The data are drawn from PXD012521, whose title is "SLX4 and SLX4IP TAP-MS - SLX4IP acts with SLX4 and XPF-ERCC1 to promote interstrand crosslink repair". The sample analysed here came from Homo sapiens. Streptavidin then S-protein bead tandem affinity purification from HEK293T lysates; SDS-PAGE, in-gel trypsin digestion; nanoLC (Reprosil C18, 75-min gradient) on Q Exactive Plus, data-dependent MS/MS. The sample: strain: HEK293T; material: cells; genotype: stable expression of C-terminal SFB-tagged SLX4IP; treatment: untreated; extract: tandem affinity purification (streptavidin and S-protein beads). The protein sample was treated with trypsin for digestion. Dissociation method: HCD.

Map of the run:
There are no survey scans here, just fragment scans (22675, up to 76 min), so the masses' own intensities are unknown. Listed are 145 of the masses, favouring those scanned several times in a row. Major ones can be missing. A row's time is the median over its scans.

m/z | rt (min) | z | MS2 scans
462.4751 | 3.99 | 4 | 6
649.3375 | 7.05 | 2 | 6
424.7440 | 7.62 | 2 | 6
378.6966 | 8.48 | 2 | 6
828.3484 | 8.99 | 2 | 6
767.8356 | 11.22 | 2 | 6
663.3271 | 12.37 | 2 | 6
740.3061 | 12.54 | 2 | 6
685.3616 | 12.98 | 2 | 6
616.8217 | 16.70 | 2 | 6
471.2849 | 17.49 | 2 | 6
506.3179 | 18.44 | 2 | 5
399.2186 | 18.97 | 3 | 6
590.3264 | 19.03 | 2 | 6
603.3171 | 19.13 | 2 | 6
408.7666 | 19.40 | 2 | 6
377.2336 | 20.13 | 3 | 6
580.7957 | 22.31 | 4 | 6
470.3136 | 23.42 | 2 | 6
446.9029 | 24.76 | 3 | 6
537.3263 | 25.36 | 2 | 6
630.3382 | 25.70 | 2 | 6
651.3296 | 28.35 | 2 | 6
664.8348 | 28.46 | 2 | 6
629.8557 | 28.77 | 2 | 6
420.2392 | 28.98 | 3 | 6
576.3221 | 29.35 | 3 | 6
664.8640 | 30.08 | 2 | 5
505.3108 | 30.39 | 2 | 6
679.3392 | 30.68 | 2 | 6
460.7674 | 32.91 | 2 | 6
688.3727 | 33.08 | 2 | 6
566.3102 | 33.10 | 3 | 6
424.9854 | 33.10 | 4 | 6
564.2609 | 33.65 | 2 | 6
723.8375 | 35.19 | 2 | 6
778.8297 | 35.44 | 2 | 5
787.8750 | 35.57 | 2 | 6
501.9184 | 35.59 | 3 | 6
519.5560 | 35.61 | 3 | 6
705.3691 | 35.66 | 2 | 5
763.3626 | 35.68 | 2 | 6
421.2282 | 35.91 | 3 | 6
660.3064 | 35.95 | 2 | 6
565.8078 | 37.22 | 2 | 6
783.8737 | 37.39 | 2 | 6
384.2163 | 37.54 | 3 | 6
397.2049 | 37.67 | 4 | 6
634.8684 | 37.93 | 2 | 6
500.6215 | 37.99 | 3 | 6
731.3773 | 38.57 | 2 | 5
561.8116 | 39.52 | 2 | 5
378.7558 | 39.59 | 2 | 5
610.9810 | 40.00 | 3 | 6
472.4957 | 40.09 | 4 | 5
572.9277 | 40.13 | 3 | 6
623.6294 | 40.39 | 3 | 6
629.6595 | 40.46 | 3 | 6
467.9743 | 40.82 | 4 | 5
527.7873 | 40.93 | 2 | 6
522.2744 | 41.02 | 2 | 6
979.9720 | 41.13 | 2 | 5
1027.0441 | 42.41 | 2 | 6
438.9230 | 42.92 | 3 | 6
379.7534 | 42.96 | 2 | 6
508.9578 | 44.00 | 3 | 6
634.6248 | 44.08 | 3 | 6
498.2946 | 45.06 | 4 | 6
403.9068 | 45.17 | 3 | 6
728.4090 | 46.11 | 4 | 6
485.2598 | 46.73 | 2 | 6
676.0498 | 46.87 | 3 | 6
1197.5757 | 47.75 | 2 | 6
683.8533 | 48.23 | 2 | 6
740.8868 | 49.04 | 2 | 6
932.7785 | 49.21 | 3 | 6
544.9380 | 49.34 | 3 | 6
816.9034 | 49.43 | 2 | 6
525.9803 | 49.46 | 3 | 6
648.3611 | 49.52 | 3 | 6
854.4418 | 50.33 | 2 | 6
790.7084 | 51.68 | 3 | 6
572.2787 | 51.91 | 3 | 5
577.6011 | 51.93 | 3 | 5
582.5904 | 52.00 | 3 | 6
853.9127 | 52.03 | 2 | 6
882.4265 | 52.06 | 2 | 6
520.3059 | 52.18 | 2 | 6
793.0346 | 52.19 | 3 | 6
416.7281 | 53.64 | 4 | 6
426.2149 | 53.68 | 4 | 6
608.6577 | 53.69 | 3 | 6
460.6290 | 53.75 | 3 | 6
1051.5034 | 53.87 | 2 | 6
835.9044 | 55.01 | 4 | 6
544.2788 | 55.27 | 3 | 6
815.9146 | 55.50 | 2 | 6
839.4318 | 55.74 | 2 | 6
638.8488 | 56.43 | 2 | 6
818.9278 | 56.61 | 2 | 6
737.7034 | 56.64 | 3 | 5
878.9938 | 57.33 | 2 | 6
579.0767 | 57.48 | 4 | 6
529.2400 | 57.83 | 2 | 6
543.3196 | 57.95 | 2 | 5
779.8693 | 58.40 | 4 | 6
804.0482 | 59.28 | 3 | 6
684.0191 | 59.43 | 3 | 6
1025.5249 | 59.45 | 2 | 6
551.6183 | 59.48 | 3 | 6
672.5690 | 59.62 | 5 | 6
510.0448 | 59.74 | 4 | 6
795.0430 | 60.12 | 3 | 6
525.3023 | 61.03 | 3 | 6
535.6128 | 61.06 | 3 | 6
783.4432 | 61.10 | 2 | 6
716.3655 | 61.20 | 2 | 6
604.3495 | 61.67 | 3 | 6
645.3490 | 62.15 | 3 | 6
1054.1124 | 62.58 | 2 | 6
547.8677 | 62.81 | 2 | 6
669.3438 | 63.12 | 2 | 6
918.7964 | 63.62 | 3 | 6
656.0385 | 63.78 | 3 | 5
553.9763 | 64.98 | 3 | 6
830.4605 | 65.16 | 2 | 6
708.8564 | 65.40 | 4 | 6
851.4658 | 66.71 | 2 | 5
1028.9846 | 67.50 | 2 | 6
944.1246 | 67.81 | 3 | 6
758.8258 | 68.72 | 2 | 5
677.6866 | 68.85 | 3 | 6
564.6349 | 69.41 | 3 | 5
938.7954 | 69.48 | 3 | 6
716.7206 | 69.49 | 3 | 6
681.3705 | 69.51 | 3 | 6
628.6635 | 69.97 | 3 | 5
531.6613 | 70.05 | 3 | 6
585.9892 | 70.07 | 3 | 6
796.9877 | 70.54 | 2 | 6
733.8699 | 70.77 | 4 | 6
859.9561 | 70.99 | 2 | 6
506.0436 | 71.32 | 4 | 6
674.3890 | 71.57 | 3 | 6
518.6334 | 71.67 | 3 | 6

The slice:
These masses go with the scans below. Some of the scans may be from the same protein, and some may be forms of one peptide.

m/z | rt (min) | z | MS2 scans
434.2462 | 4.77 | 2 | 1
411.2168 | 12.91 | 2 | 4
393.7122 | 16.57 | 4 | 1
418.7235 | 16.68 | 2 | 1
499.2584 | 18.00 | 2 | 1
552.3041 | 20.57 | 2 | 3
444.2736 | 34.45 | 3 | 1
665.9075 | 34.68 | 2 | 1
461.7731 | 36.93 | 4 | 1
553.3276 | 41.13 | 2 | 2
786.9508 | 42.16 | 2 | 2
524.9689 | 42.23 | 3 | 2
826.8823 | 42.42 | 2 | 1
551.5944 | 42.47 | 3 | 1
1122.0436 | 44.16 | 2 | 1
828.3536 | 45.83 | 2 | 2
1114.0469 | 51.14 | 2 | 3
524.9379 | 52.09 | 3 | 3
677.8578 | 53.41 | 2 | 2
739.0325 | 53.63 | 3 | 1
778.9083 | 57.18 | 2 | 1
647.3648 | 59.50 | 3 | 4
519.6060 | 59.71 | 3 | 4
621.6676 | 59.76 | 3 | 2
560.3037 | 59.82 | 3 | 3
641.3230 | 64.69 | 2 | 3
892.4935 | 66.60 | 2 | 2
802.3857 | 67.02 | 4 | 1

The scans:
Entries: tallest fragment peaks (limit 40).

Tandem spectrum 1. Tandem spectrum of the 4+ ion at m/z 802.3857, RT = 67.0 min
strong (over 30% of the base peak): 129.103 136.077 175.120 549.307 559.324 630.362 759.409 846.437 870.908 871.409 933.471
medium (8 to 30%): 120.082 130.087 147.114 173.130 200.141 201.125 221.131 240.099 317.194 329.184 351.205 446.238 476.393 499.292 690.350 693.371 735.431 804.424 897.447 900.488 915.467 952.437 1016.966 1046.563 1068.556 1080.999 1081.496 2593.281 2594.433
Interpretation: AKVDEFPLGGHMVS[+27.9949]DEYEQLSSEALEAAR, probability 75%; or none of these, probability 25%
Protein: Ribosomal protein uL16-like (RPL10L, Q96L21), if the peptide is right
Peaks accounted for:
120.082 → imm F
136.077 → imm Y
173.130 → internal LS-CO
175.120 → y1
200.141 → b2
201.125 → internal LS
317.194 → y3
329.184 → internal QLS
446.238 → y4
559.324 → y5
630.362 → y6
690.350 → b6
759.409 → y7
846.437 → y8
870.908 → b16²⁺
871.409 → b16²⁺ 13C
900.488 → b8
915.467 → y9-H2O
933.471 → y9
952.437 → b17²⁺
1016.966 → b18²⁺
1046.563 → y10
1080.999 → b19²⁺
1081.496 → b19²⁺ 13C

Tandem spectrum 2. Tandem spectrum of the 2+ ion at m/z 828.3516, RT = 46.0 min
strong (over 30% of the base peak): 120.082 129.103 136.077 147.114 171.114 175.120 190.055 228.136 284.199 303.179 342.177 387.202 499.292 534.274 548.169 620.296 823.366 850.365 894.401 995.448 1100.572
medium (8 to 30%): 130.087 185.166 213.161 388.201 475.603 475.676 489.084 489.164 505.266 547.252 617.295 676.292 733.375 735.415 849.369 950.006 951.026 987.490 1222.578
Interpretation: [+42.0106]-M[+15.9949]EDGGLTAFEEDQR, probability 99%
Protein: PAS domain-containing serine/threonine-protein kinase (PASK, Q96RG2)
Peaks accounted for:
120.082 → imm F
175.120 → y1
190.055 → b1
228.136 → internal GGL
303.179 → y2
547.252 → y4
548.169 → b5
676.292 → y5
823.366 → y6
894.401 → y7
995.448 → y8
1222.578 → y11

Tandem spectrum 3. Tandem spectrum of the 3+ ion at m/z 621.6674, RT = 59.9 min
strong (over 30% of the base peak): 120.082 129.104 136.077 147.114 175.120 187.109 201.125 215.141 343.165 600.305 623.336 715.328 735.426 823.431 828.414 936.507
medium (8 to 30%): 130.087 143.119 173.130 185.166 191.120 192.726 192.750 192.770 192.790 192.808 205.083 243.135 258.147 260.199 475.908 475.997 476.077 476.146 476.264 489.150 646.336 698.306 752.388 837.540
Interpretation: DIKDENIVIAEDFTIK, probability 99%
Protein: PAS domain-containing serine/threonine-protein kinase (PASK, Q96RG2)
Peaks accounted for:
120.082 → imm F
129.104 → y1-H2O
130.087 → y1-NH3
147.114 → y1
201.125 → a2
215.141 → internal TI
260.199 → y2
623.336 → y5
698.306 → b6-NH3
715.328 → b6
752.388 → y6
823.431 → y7
828.414 → b7
936.507 → y8

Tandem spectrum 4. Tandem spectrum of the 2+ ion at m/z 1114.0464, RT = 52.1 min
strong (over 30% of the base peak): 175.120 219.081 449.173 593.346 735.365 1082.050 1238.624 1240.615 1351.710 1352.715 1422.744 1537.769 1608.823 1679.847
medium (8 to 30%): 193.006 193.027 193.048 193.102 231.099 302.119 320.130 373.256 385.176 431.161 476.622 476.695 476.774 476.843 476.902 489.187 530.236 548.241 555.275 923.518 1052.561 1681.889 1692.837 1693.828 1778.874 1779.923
Interpretation: M[+15.9949]ATEVAADALGEEW[+15.9949]KGYVVR, probability 70%; or none of these, probability 30%
Protein: Small ribosomal subunit protein eS6 (RPS6, P62753), if the peptide is right
Peaks accounted for:
175.120 → y1
219.081 → b2
231.099 → internal TE
302.119 → b3-H2O
320.130 → b3
373.256 → y3
385.176 → b4-CH4SO
431.161 → b4-H2O
449.173 → b4
530.236 → b5-H2O
548.241 → b5
593.346 → y5
923.518 → y7
1052.561 → y8
1082.050 → precursor-CH4SO²⁺
1238.624 → y10
1351.710 → y11
1352.715 → y11 13C
1422.744 → y12
1537.769 → y13
1608.823 → y14
1679.847 → y15

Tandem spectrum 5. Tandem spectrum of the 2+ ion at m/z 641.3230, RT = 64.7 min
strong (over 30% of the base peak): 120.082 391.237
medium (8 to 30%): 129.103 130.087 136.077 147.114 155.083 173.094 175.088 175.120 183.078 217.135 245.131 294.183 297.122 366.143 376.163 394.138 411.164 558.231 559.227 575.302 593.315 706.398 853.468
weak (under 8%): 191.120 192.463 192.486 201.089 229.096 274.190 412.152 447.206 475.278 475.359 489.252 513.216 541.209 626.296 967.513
Interpretation: EANNFLW[+15.9949]PFK, probability 90%
Protein: Large ribosomal subunit protein uL30 (RPL7, P18124)
Peaks accounted for:
120.082 → imm F
129.103 → y1-H2O
130.087 → y1-NH3
147.114 → y1
173.094 → a2
183.078 → b2-H2O
201.089 → b2
217.135 → internal PF-CO
229.096 → internal NN
245.131 → internal PF
294.183 → y2
297.122 → b3-H2O
376.163 → internal NNF
391.237 → y3
411.164 → b4-H2O
412.152 → b4-NH3
447.206 → internal W[+15.9949]PF
489.252 → internal NNFL
558.231 → b5-H2O
575.302 → y4-H2O
593.315 → y4
706.398 → y5
853.468 → y6
967.513 → y7

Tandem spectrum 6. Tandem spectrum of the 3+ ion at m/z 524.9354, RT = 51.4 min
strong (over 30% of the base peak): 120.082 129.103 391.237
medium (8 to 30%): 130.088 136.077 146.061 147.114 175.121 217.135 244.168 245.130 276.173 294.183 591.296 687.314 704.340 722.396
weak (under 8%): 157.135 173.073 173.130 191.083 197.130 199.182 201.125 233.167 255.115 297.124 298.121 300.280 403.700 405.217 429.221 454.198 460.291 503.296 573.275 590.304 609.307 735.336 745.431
Compared with scan 5, the neutral mass is about 291.15 Da heavier. The peaks in common include scan 5's y1, y2 and y3.
Interpretation: FKEANNFLW[+31.9898]PFK, probability 90%
Protein: Large ribosomal subunit protein uL30 (RPL7, P18124)
Peaks accounted for:
120.082 → imm F
129.103 → y1-H2O
130.088 → y1-NH3
147.114 → y1
217.135 → internal PF-CO
245.130 → internal PF
276.173 → b2
294.183 → y2
391.237 → y3
405.217 → b3
573.275 → b5-NH3
590.304 → b5
591.296 → y4-H2O
609.307 → y4
687.314 → b6-NH3
704.340 → b6
722.396 → y5

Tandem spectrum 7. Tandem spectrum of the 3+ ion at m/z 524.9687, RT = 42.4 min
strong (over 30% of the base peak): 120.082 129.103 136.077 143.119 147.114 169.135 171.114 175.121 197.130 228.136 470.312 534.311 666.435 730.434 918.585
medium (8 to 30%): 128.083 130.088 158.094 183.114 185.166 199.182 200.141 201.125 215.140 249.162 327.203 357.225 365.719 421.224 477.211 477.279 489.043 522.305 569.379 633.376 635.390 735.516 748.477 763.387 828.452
Interpretation: LNVQVTSTPVIVM[+15.9949]R, probability 99%
Protein: PAS domain-containing serine/threonine-protein kinase (PASK, Q96RG2)
Peaks accounted for:
158.094 → y1-NH3
175.121 → y1
200.141 → a2
228.136 → b2
327.203 → b3
357.225 → y3-CH4SO
365.719 → y6²⁺
421.224 → y3
470.312 → y4-CH4SO
534.311 → y4
569.379 → y5-CH4SO
633.376 → y5
666.435 → y6-CH4SO
730.434 → y6

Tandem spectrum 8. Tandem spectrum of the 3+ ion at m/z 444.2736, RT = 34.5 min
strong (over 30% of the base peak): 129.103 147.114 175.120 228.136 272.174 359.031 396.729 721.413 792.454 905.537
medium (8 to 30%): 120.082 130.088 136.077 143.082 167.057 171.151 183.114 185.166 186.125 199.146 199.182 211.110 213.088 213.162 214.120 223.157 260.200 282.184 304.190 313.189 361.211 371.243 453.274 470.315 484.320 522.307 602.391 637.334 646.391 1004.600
Interpretation: INVVLAGGHVVPR, probability 99%
Protein: PAS domain-containing serine/threonine-protein kinase (PASK, Q96RG2)
Peaks accounted for:
171.151 → internal VV-CO
175.120 → y1
185.166 → internal VL-CO
186.125 → y3²⁺
199.146 → internal VV
211.110 → b2-NH3
213.162 → internal VL
214.120 → internal NV
228.136 → b2
272.174 → y2
304.190 → y5²⁺
313.189 → internal NVV
361.211 → y7²⁺
371.243 → y3
396.729 → y8²⁺
453.274 → y9²⁺
470.315 → y4
721.413 → y7
792.454 → y8
905.537 → y9
1004.600 → y10

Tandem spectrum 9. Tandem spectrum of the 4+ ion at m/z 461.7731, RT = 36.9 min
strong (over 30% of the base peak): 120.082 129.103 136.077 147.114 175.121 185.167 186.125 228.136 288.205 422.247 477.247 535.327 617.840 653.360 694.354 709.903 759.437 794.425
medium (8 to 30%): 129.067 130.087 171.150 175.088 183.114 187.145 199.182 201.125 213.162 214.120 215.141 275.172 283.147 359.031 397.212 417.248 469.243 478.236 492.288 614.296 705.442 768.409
Relative to scan 8, the neutral mass is about 513.26 Da heavier. Shared peaks include that scan's b2 and y1. Shifted by that mass, divided by the ion's charge: scan 8's y7²⁺ to 617.840 (y11²⁺ here), y8²⁺ to 653.360 (y12²⁺ here), y9²⁺ to 709.903 (y13²⁺ here).
Interpretation: INVVLAGGHVVPRDEIR, probability 99%
Protein: PAS domain-containing serine/threonine-protein kinase (PASK, Q96RG2)
Peaks accounted for:
175.121 → y1
228.136 → b2
288.205 → y2
417.248 → y3
422.247 → b9-H2O²⁺
492.288 → y8²⁺
617.840 → y11²⁺
653.360 → y12²⁺
709.903 → y13²⁺
759.437 → y14²⁺
768.409 → y6-NH3

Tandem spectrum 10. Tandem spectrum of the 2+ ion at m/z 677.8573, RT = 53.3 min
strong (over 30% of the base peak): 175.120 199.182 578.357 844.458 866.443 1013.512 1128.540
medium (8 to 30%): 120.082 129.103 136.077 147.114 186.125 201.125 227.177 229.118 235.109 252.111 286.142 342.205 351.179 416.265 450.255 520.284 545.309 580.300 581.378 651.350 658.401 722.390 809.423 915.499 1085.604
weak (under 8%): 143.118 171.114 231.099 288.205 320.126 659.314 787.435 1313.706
Interpretation: LIDFGSAAYLER, probability 99%
Protein: PAS domain-containing serine/threonine-protein kinase (PASK, Q96RG2)
Peaks accounted for:
120.082 → imm F
136.077 → imm Y
175.120 → y1
199.182 → a2
201.125 → internal ID-CO
227.177 → b2
229.118 → internal ID
235.109 → internal AY
320.126 → internal DFG
342.205 → b3
651.350 → y5
722.390 → y6
809.423 → y7
866.443 → y8
1013.512 → y9
1128.540 → y10

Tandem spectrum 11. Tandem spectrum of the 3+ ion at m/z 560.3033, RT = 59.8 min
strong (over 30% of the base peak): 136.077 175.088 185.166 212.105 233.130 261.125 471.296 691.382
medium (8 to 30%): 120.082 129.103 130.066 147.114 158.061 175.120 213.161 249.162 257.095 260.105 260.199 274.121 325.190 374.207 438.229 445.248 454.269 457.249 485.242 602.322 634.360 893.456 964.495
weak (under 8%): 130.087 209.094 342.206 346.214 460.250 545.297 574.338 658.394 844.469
Interpretation: IVEPYIAW[+15.9949]GYPNLK, probability 90%
Protein: Large ribosomal subunit protein uL30 (RPL7, P18124)
Peaks accounted for:
129.103 → y1-H2O
130.087 → y1-NH3
136.077 → imm Y
147.114 → y1
185.166 → a2
212.105 → internal PN
213.161 → b2
233.130 → internal PY-CO
260.105 → internal W[+15.9949]G
260.199 → y2
261.125 → internal PY
274.121 → internal AW[+15.9949]
325.190 → internal PNL
342.206 → b3
445.248 → internal PYIA
454.269 → y4-NH3
471.296 → y4
602.322 → b5
634.360 → y5
691.382 → y6
893.456 → y7
964.495 → y8

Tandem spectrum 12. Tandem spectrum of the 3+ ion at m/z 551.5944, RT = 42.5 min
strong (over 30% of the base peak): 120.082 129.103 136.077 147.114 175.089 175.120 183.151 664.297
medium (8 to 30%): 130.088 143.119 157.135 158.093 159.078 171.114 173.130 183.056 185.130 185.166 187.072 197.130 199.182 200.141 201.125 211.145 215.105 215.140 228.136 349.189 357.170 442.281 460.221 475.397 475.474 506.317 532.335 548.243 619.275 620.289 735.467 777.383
Interpretation: M[+15.9949]ATEVAADALGEEW[+15.9949]K, probability 40%; or none of these, probability 60%
Protein: Small ribosomal subunit protein eS6 (RPS6, P62753), if the peptide is right
Peaks accounted for:
129.103 → y1-H2O
130.088 → y1-NH3
147.114 → y1
349.189 → y2
460.221 → y3-H2O
548.243 → b5
619.275 → b6
664.297 → y5
777.383 → y6

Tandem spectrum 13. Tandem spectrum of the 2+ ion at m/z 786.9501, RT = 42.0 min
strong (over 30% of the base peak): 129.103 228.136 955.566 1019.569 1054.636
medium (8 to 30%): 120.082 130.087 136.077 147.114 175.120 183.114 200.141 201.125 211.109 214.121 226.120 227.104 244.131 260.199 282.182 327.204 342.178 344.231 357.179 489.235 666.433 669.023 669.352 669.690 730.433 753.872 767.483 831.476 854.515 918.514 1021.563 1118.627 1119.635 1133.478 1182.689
The same neutral mass as scan 7, in a different charge state and at about the same time. The peaks in common include that scan's b2, b3, y1 and y6.
Interpretation: LNVQVTSTPVIVM[+15.9949]R, probability 99%
Protein: PAS domain-containing serine/threonine-protein kinase (PASK, Q96RG2)
Peaks accounted for:
175.120 → y1
200.141 → a2
211.109 → b2-NH3
228.136 → b2
327.204 → b3
342.178 → internal NVQ
666.433 → y6-CH4SO
730.433 → y6
767.483 → y7-CH4SO
831.476 → y7
854.515 → y8-CH4SO
918.514 → y8
955.566 → y9-CH4SO
1019.569 → y9
1021.563 → b10-H2O
1054.636 → y10-CH4SO
1118.627 → y10
1119.635 → y10 13C
1182.689 → y11-CH4SO

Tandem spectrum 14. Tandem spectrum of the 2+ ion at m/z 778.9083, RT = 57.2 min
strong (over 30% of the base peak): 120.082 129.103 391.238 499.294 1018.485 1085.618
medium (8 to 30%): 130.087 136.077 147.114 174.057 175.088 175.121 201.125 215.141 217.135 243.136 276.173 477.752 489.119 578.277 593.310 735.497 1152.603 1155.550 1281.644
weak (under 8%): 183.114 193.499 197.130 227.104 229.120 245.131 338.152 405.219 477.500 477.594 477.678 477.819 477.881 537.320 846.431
Interpretation: FKEANNFLW[+15.9949]PFK, probability 40%; or none of these, probability 60%
Protein: Large ribosomal subunit protein uL30 (RPL7, P18124), if the peptide is right
Peaks accounted for:
120.082 → imm F
129.103 → y1-H2O
130.087 → y1-NH3
147.114 → y1
276.173 → b2
391.238 → y3
405.219 → b3
593.310 → y4
1152.603 → y9
1281.644 → y10

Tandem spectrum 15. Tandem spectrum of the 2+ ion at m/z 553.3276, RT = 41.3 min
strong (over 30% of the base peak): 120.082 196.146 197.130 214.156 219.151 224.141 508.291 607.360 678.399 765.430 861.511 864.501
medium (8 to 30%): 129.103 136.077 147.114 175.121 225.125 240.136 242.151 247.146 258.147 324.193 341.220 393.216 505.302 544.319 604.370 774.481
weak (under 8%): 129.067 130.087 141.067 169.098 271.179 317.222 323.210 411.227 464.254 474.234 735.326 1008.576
Interpretation: QLVSAVGYLR, probability 99%
Protein: PAS domain-containing serine/threonine-protein kinase (PASK, Q96RG2)
Peaks accounted for:
136.077 → imm Y
175.121 → y1
214.156 → a2
224.141 → b2-H2O
225.125 → b2-NH3
240.136 → internal VSA-H2O
242.151 → b2
258.147 → internal VSA
271.179 → y2-NH3
323.210 → b3-H2O
324.193 → b3-NH3
341.220 → b3
411.227 → b4-NH3
508.291 → y4
544.319 → precursor-H2O²⁺
607.360 → y5
678.399 → y6
765.430 → y7
864.501 → y8

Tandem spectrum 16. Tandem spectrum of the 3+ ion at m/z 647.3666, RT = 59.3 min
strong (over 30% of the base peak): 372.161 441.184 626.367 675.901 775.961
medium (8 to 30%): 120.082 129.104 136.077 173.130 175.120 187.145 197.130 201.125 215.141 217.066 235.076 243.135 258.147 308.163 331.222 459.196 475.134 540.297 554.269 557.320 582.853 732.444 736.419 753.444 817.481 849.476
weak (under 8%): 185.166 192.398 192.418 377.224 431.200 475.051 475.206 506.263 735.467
Interpretation: ELM[+15.9949]SLVSGLLQPVPERR, probability 99%
Protein: PAS domain-containing serine/threonine-protein kinase (PASK, Q96RG2)
Peaks accounted for:
173.130 → internal SL-CO
175.120 → y1
197.130 → internal PV
201.125 → internal SL
215.141 → a2
217.066 → internal M[+15.9949]S-H2O
235.076 → internal M[+15.9949]S
243.135 → b2
258.147 → internal SGL
331.222 → y2
372.161 → b3-H2O
377.224 → y6²⁺
459.196 → b4-H2O
540.297 → y4-NH3
557.320 → y4
582.853 → y10²⁺
626.367 → y11²⁺
675.901 → y12²⁺
732.444 → y13²⁺
736.419 → y6-NH3
753.444 → y6
775.961 → y14²⁺
817.481 → y15-CH4SO²⁺
849.476 → y15²⁺

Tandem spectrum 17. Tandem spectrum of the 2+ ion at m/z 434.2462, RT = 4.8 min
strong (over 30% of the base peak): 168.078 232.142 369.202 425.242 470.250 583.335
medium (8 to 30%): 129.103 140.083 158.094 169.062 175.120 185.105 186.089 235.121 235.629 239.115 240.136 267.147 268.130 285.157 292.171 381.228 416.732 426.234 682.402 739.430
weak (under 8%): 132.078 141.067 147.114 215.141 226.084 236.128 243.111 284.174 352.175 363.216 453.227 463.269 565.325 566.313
Interpretation: QGVLTHGR, probability 99%
Protein: Small ribosomal subunit protein eS6 (RPS6, P62753)
Peaks accounted for:
158.094 → a2
168.078 → b2-H2O
169.062 → b2-NH3
175.120 → y1
186.089 → b2
215.141 → internal LT
232.142 → y2
235.629 → y4²⁺
239.115 → internal TH
267.147 → b3-H2O
268.130 → b3-NH3
285.157 → b3
292.171 → y5²⁺
352.175 → y3-NH3
369.202 → y3
425.242 → precursor-H2O²⁺
453.227 → y4-NH3
470.250 → y4
565.325 → y5-H2O
566.313 → y5-NH3
583.335 → y5
682.402 → y6
739.430 → y7

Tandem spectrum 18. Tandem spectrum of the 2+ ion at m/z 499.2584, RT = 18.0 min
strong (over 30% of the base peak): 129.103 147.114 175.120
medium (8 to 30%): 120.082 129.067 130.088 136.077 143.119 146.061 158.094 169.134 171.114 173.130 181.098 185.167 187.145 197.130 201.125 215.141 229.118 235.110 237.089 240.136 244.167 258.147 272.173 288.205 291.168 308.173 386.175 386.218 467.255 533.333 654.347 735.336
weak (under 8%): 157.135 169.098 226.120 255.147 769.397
Interpretation: M[+15.9949]PVSYLGSK, probability 90%
Protein: Coiled-coil domain-containing protein 8 (CCDC8, Q9H0W5)
Peaks accounted for:
129.103 → y1-H2O
130.088 → y1-NH3
136.077 → imm Y
147.114 → y1
181.098 → b2-CH4SO
291.168 → y3
467.255 → precursor-CH4SO²⁺
654.347 → y6

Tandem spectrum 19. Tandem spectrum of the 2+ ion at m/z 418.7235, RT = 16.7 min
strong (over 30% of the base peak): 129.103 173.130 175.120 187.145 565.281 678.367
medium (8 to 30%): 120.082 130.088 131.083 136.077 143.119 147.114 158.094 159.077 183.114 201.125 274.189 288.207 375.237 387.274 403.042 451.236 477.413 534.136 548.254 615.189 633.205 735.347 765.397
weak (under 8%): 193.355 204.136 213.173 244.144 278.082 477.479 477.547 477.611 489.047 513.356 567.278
Interpretation: ASINM[+31.9898]LR, probability 90%
Protein: Large ribosomal subunit protein uL30 (RPL7, P18124)
Peaks accounted for:
131.083 → a2
158.094 → y1-NH3
159.077 → b2
173.130 → internal SI-CO
175.120 → y1
183.114 → internal SI-H2O
201.125 → internal SI
278.082 → internal NM[+31.9898]
288.207 → y2
451.236 → y3
548.254 → y4-NH3
565.281 → y4
678.367 → y5
765.397 → y6

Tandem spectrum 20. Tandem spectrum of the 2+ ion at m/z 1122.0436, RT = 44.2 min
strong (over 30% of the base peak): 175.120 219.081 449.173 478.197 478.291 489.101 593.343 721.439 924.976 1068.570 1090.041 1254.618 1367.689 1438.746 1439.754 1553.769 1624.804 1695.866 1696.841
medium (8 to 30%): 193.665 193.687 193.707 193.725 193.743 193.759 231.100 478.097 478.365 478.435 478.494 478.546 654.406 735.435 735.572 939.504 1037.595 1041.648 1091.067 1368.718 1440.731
Interpretation: M[+15.9949]ATEVAADALGEEW[+31.9898]KGYVVR, probability 90%
Protein: Small ribosomal subunit protein eS6 (RPS6, P62753)
Peaks accounted for:
175.120 → y1
219.081 → b2
231.100 → internal TE
449.173 → b4
593.343 → y5
721.439 → y6
939.504 → y7
1090.041 → precursor-CH4SO²⁺
1254.618 → y10
1438.746 → y12
1439.754 → y12 13C
1553.769 → y13
1624.804 → y14

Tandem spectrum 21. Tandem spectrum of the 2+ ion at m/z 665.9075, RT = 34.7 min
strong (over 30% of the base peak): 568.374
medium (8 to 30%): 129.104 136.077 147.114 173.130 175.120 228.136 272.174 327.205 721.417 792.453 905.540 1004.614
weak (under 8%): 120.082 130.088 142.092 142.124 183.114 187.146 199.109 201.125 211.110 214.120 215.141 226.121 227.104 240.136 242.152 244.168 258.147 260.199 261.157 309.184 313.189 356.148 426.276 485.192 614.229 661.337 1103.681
The same neutral mass as scan 8, at another charge and at about the same time. Shared peaks include that scan's b2, y1, y2, y7, y8, y9 and y10.
Interpretation: INVVLAGGHVVPR, probability 99%
Protein: PAS domain-containing serine/threonine-protein kinase (PASK, Q96RG2)
Peaks accounted for:
175.120 → y1
211.110 → b2-NH3
228.136 → b2
242.152 → internal LAG
272.174 → y2
313.189 → internal NVV
327.205 → b3
426.276 → b4
721.417 → y7
792.453 → y8
905.540 → y9
1004.614 → y10
1103.681 → y11

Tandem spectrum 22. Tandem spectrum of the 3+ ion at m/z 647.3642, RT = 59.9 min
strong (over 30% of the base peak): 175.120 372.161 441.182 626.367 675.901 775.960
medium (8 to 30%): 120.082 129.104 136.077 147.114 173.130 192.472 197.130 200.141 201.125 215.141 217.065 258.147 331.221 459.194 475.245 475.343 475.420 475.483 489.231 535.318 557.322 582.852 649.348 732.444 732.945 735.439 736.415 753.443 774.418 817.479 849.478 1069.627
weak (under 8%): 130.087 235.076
The same precursor as scan 16. Recurring here: that scan's y4, y6, y10²⁺, y11²⁺, y12²⁺, y13²⁺, y14²⁺ and y15²⁺.
Interpretation: ELM[+15.9949]SLVSGLLQPVPERR, probability 99%
Protein: PAS domain-containing serine/threonine-protein kinase (PASK, Q96RG2)
Peaks accounted for:
173.130 → internal SL-CO
175.120 → y1
197.130 → internal PV
201.125 → internal SL
215.141 → a2
217.065 → internal M[+15.9949]S-H2O
235.076 → internal M[+15.9949]S
258.147 → internal SGL
331.221 → y2
372.161 → b3-H2O
459.194 → b4-H2O
557.322 → y4
582.852 → y10²⁺
626.367 → y11²⁺
675.901 → y12²⁺
732.444 → y13²⁺
732.945 → y13²⁺ 13C
735.439 → y6-H2O
736.415 → y6-NH3
753.443 → y6
775.960 → y14²⁺
817.479 → y15-CH4SO²⁺
849.478 → y15²⁺

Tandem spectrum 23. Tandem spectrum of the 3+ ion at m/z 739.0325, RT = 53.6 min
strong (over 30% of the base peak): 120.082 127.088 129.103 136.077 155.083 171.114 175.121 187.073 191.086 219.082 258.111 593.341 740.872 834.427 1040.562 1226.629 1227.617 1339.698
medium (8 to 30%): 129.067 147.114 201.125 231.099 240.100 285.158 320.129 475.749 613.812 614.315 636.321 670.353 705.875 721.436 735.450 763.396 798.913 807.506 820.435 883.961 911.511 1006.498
Against scan 20, this peptide measures about 28.00 Da lighter. Recurring here: that scan's b2, y1, y5 and y6. Moved by the same mass: that scan's y7 to 911.511, y10 to 1226.629.
Interpretation: M[+15.9949]ATEVAADALGEEW[+3.9949]KGYVVR, probability 90%
Protein: Small ribosomal subunit protein eS6 (RPS6, P62753)
Peaks accounted for:
136.077 → imm Y
155.083 → b2-CH4SO
171.114 → internal VA
175.121 → y1
187.073 → internal AD
191.086 → a2
219.082 → b2
231.099 → internal TE
258.111 → internal AAD
320.129 → b3
593.341 → y5
613.812 → y10²⁺
614.315 → y10²⁺ 13C
670.353 → y11²⁺
705.875 → y12²⁺
721.436 → y6
763.396 → y13²⁺
798.913 → y14²⁺
834.427 → y15²⁺
883.961 → y16²⁺
911.511 → y7
1040.562 → y8
1226.629 → y10
1339.698 → y11

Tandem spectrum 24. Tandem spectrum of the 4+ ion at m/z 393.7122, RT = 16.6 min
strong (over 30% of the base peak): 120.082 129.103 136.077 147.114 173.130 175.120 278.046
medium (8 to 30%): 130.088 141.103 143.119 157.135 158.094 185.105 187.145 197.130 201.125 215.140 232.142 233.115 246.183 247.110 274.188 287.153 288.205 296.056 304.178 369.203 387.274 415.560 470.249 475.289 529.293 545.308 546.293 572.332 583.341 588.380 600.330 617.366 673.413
Compared with scan 17, this peptide measures about 704.34 Da heavier. Recurring here: that scan's y1, y2, y3, y4 and y5.
Interpretation: QGFPM[+15.9949]KQGVLTHGR, probability 90%
Protein: Small ribosomal subunit protein eS6 (RPS6, P62753)
Peaks accounted for:
120.082 → imm F
158.094 → a2
175.120 → y1
185.105 → y3²⁺
232.142 → y2
369.203 → y3
470.249 → y4
583.341 → y5

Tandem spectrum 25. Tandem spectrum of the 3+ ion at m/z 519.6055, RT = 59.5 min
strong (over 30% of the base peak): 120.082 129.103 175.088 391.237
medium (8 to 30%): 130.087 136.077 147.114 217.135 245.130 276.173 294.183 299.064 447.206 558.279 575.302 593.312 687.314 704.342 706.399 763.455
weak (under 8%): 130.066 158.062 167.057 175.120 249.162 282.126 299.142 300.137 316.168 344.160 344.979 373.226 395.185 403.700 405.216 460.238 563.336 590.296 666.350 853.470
Compared with scan 5, this peptide measures about 275.16 Da heavier. Recurring here: that scan's y1, y2, y3, y4, y5 and y6.
Interpretation: FKEANNFLW[+15.9949]PFK, probability 75%; or none of these, probability 25%
Protein: Large ribosomal subunit protein uL30 (RPL7, P18124), if the peptide is right
Peaks accounted for:
120.082 → imm F
129.103 → y1-H2O
130.087 → y1-NH3
147.114 → y1
217.135 → internal PF-CO
245.130 → internal PF
276.173 → b2
294.183 → y2
300.137 → internal W[+15.9949]P
316.168 → internal LW[+15.9949]
344.160 → b6-NH3²⁺
373.226 → y3-H2O
391.237 → y3
405.216 → b3
447.206 → internal W[+15.9949]PF
575.302 → y4-H2O
590.296 → b5
593.312 → y4
687.314 → b6-NH3
704.342 → b6
706.399 → y5
853.470 → y6

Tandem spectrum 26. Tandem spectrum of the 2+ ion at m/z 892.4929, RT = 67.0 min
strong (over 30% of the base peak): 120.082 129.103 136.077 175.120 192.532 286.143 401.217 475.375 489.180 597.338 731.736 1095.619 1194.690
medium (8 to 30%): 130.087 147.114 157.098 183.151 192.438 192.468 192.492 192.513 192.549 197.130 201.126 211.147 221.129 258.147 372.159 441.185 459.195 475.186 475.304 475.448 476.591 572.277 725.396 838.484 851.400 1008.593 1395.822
Compared with scan 22, this peptide measures about 156.10 Da lighter. The peaks in common include that scan's y1. Moved by the same mass: scan 22's y4 to 401.217 (y3 here), y6 to 597.338 (y5 here).
Interpretation: ELM[+15.9949]SLVSGLLQPVPER, probability 99%
Protein: PAS domain-containing serine/threonine-protein kinase (PASK, Q96RG2)
Peaks accounted for:
175.120 → y1
258.147 → internal SGL
372.159 → b3-H2O
401.217 → y3
459.195 → b4-H2O
572.277 → b5-H2O
597.338 → y5
725.396 → y6
838.484 → y7
1008.593 → y9
1095.619 → y10
1194.690 → y11

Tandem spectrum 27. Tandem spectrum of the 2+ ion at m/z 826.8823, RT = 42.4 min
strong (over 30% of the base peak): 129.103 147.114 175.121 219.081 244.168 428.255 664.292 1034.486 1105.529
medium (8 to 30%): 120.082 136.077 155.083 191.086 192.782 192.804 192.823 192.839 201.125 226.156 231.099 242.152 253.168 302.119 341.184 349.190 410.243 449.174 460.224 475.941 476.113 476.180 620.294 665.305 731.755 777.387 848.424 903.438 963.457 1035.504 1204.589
Relative to scan 23, this peptide measures about 562.33 Da lighter. The peaks in common include scan 23's b2. Moved by the same mass: that scan's y7 to 349.190 (y2 here), y10 to 664.292 (y5 here), y11 to 777.387 (y6 here).
Interpretation: M[+15.9949]ATEVAADALGEEW[+15.9949]K, probability 90%
Protein: Small ribosomal subunit protein eS6 (RPS6, P62753)
Peaks accounted for:
129.103 → y1-H2O
147.114 → y1
155.083 → b2-CH4SO
191.086 → a2
219.081 → b2
231.099 → internal TE
242.152 → internal VAA
302.119 → b3-H2O
349.190 → y2
449.174 → b4
460.224 → y3-H2O
664.292 → y5
777.387 → y6
848.424 → y7
963.457 → y8
1034.486 → y9
1105.529 → y10
1204.589 → y11

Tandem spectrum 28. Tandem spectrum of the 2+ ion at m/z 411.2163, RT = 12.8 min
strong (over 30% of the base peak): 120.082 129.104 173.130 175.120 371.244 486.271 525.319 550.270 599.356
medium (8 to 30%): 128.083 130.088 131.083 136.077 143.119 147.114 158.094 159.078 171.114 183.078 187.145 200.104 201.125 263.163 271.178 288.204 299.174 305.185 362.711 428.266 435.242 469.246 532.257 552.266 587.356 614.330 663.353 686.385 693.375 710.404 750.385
Relative to scan 19, the neutral mass is about 15.01 Da lighter. The peaks in common include scan 19's b2, y1 and y2. Shifted by that mass: scan 19's y4 to 550.270, y5 to 663.353, y6 to 750.385.
Interpretation: ASIN[+0.9840]M[+15.9949]LR, probability 99%
Protein: Large ribosomal subunit protein uL30 (RPL7, P18124)
Peaks accounted for:
131.083 → a2
158.094 → y1-NH3
159.078 → b2
175.120 → y1
271.178 → y2-NH3
288.204 → y2
371.244 → y3-CH4SO
435.242 → y3
486.271 → y4-CH4SO
532.257 → y4-H2O
550.270 → y4
599.356 → y5-CH4SO
663.353 → y5
686.385 → y6-CH4SO
750.385 → y6

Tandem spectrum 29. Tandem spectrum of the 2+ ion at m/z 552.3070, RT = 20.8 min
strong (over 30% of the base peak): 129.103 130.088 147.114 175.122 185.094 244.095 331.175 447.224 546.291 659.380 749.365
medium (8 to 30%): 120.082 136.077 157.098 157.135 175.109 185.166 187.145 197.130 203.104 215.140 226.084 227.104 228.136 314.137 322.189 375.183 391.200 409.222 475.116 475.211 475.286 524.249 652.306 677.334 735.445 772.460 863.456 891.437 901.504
Interpretation: TTEILVANDK, probability 99%
Protein: PAS domain-containing serine/threonine-protein kinase (PASK, Q96RG2)
Peaks accounted for:
129.103 → y1-H2O
130.088 → y1-NH3
147.114 → y1
175.109 → a2
185.094 → b2-H2O
203.104 → b2
314.137 → b3-H2O
447.224 → y4
546.291 → y5
659.380 → y6
772.460 → y7
901.504 → y8

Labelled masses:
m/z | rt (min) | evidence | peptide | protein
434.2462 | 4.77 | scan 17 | QGVLTHGR | RPS6
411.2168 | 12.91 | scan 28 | ASIN[+0.9840]M[+15.9949]LR | RPL7
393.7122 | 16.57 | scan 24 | QGFPM[+15.9949]KQGVLTHGR | RPS6
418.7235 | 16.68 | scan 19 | ASINM[+31.9898]LR | RPL7
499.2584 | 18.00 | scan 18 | M[+15.9949]PVSYLGSK | CCDC8
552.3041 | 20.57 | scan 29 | TTEILVANDK | PASK
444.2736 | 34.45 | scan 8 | INVVLAGGHVVPR | PASK
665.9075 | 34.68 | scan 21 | INVVLAGGHVVPR | PASK
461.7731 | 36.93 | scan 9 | INVVLAGGHVVPRDEIR | PASK
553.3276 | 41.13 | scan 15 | QLVSAVGYLR | PASK
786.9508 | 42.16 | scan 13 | LNVQVTSTPVIVM[+15.9949]R | PASK
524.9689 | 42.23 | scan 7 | LNVQVTSTPVIVM[+15.9949]R | PASK
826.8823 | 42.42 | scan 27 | M[+15.9949]ATEVAADALGEEW[+15.9949]K | RPS6
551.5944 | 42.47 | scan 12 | M[+15.9949]ATEVAADALGEEW[+15.9949]K (only a guess) | RPS6, if the peptide is right
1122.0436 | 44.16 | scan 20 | M[+15.9949]ATEVAADALGEEW[+31.9898]KGYVVR | RPS6
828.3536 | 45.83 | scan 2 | [+42.0106]-M[+15.9949]EDGGLTAFEEDQR | PASK
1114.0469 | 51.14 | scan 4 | M[+15.9949]ATEVAADALGEEW[+15.9949]KGYVVR (uncertain) | RPS6, if the peptide is right
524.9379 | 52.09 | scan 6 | FKEANNFLW[+31.9898]PFK | RPL7
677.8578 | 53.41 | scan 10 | LIDFGSAAYLER | PASK
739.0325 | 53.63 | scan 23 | M[+15.9949]ATEVAADALGEEW[+3.9949]KGYVVR | RPS6
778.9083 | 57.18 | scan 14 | FKEANNFLW[+15.9949]PFK (only a guess) | RPL7, if the peptide is right
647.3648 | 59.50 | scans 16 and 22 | ELM[+15.9949]SLVSGLLQPVPERR | PASK
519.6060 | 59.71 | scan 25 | FKEANNFLW[+15.9949]PFK (uncertain) | RPL7, if the peptide is right
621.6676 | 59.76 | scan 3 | DIKDENIVIAEDFTIK | PASK
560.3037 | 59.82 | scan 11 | IVEPYIAW[+15.9949]GYPNLK | RPL7
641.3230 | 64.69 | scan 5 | EANNFLW[+15.9949]PFK | RPL7
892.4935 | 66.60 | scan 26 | ELM[+15.9949]SLVSGLLQPVPER | PASK
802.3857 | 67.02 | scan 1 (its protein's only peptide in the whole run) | AKVDEFPLGGHMVS[+27.9949]DEYEQLSSEALEAAR (uncertain) | RPL10L, if the peptide is right (rests on one peptide)

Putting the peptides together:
- Scans 2, 3, 7, 8, 9, 10, 13, 15, 16, 21, 22, 26 and 29: 10 peptides of PAS domain-containing serine/threonine-protein kinase (PASK, Q96RG2). These scans cover residues 1-14, 141-150, 439-455, 867-880, 1111-1120, 1128-1155 and 1223-1239 of its 1323 residues.
- Scans 5, 6, 11, 19 and 28: 4 peptides of Large ribosomal subunit protein uL30 (RPL7, P18124). These scans cover residues 128-148 and 201-212 of its 248 residues. Scans 14 and 25 may belong here too.
- Scans 17, 20, 23, 24 and 27: 4 peptides of Small ribosomal subunit protein eS6 (RPS6, P62753). These scans cover residues 32-51 and 59-72 of its 249 residues. Scans 4 and 12 may belong here too.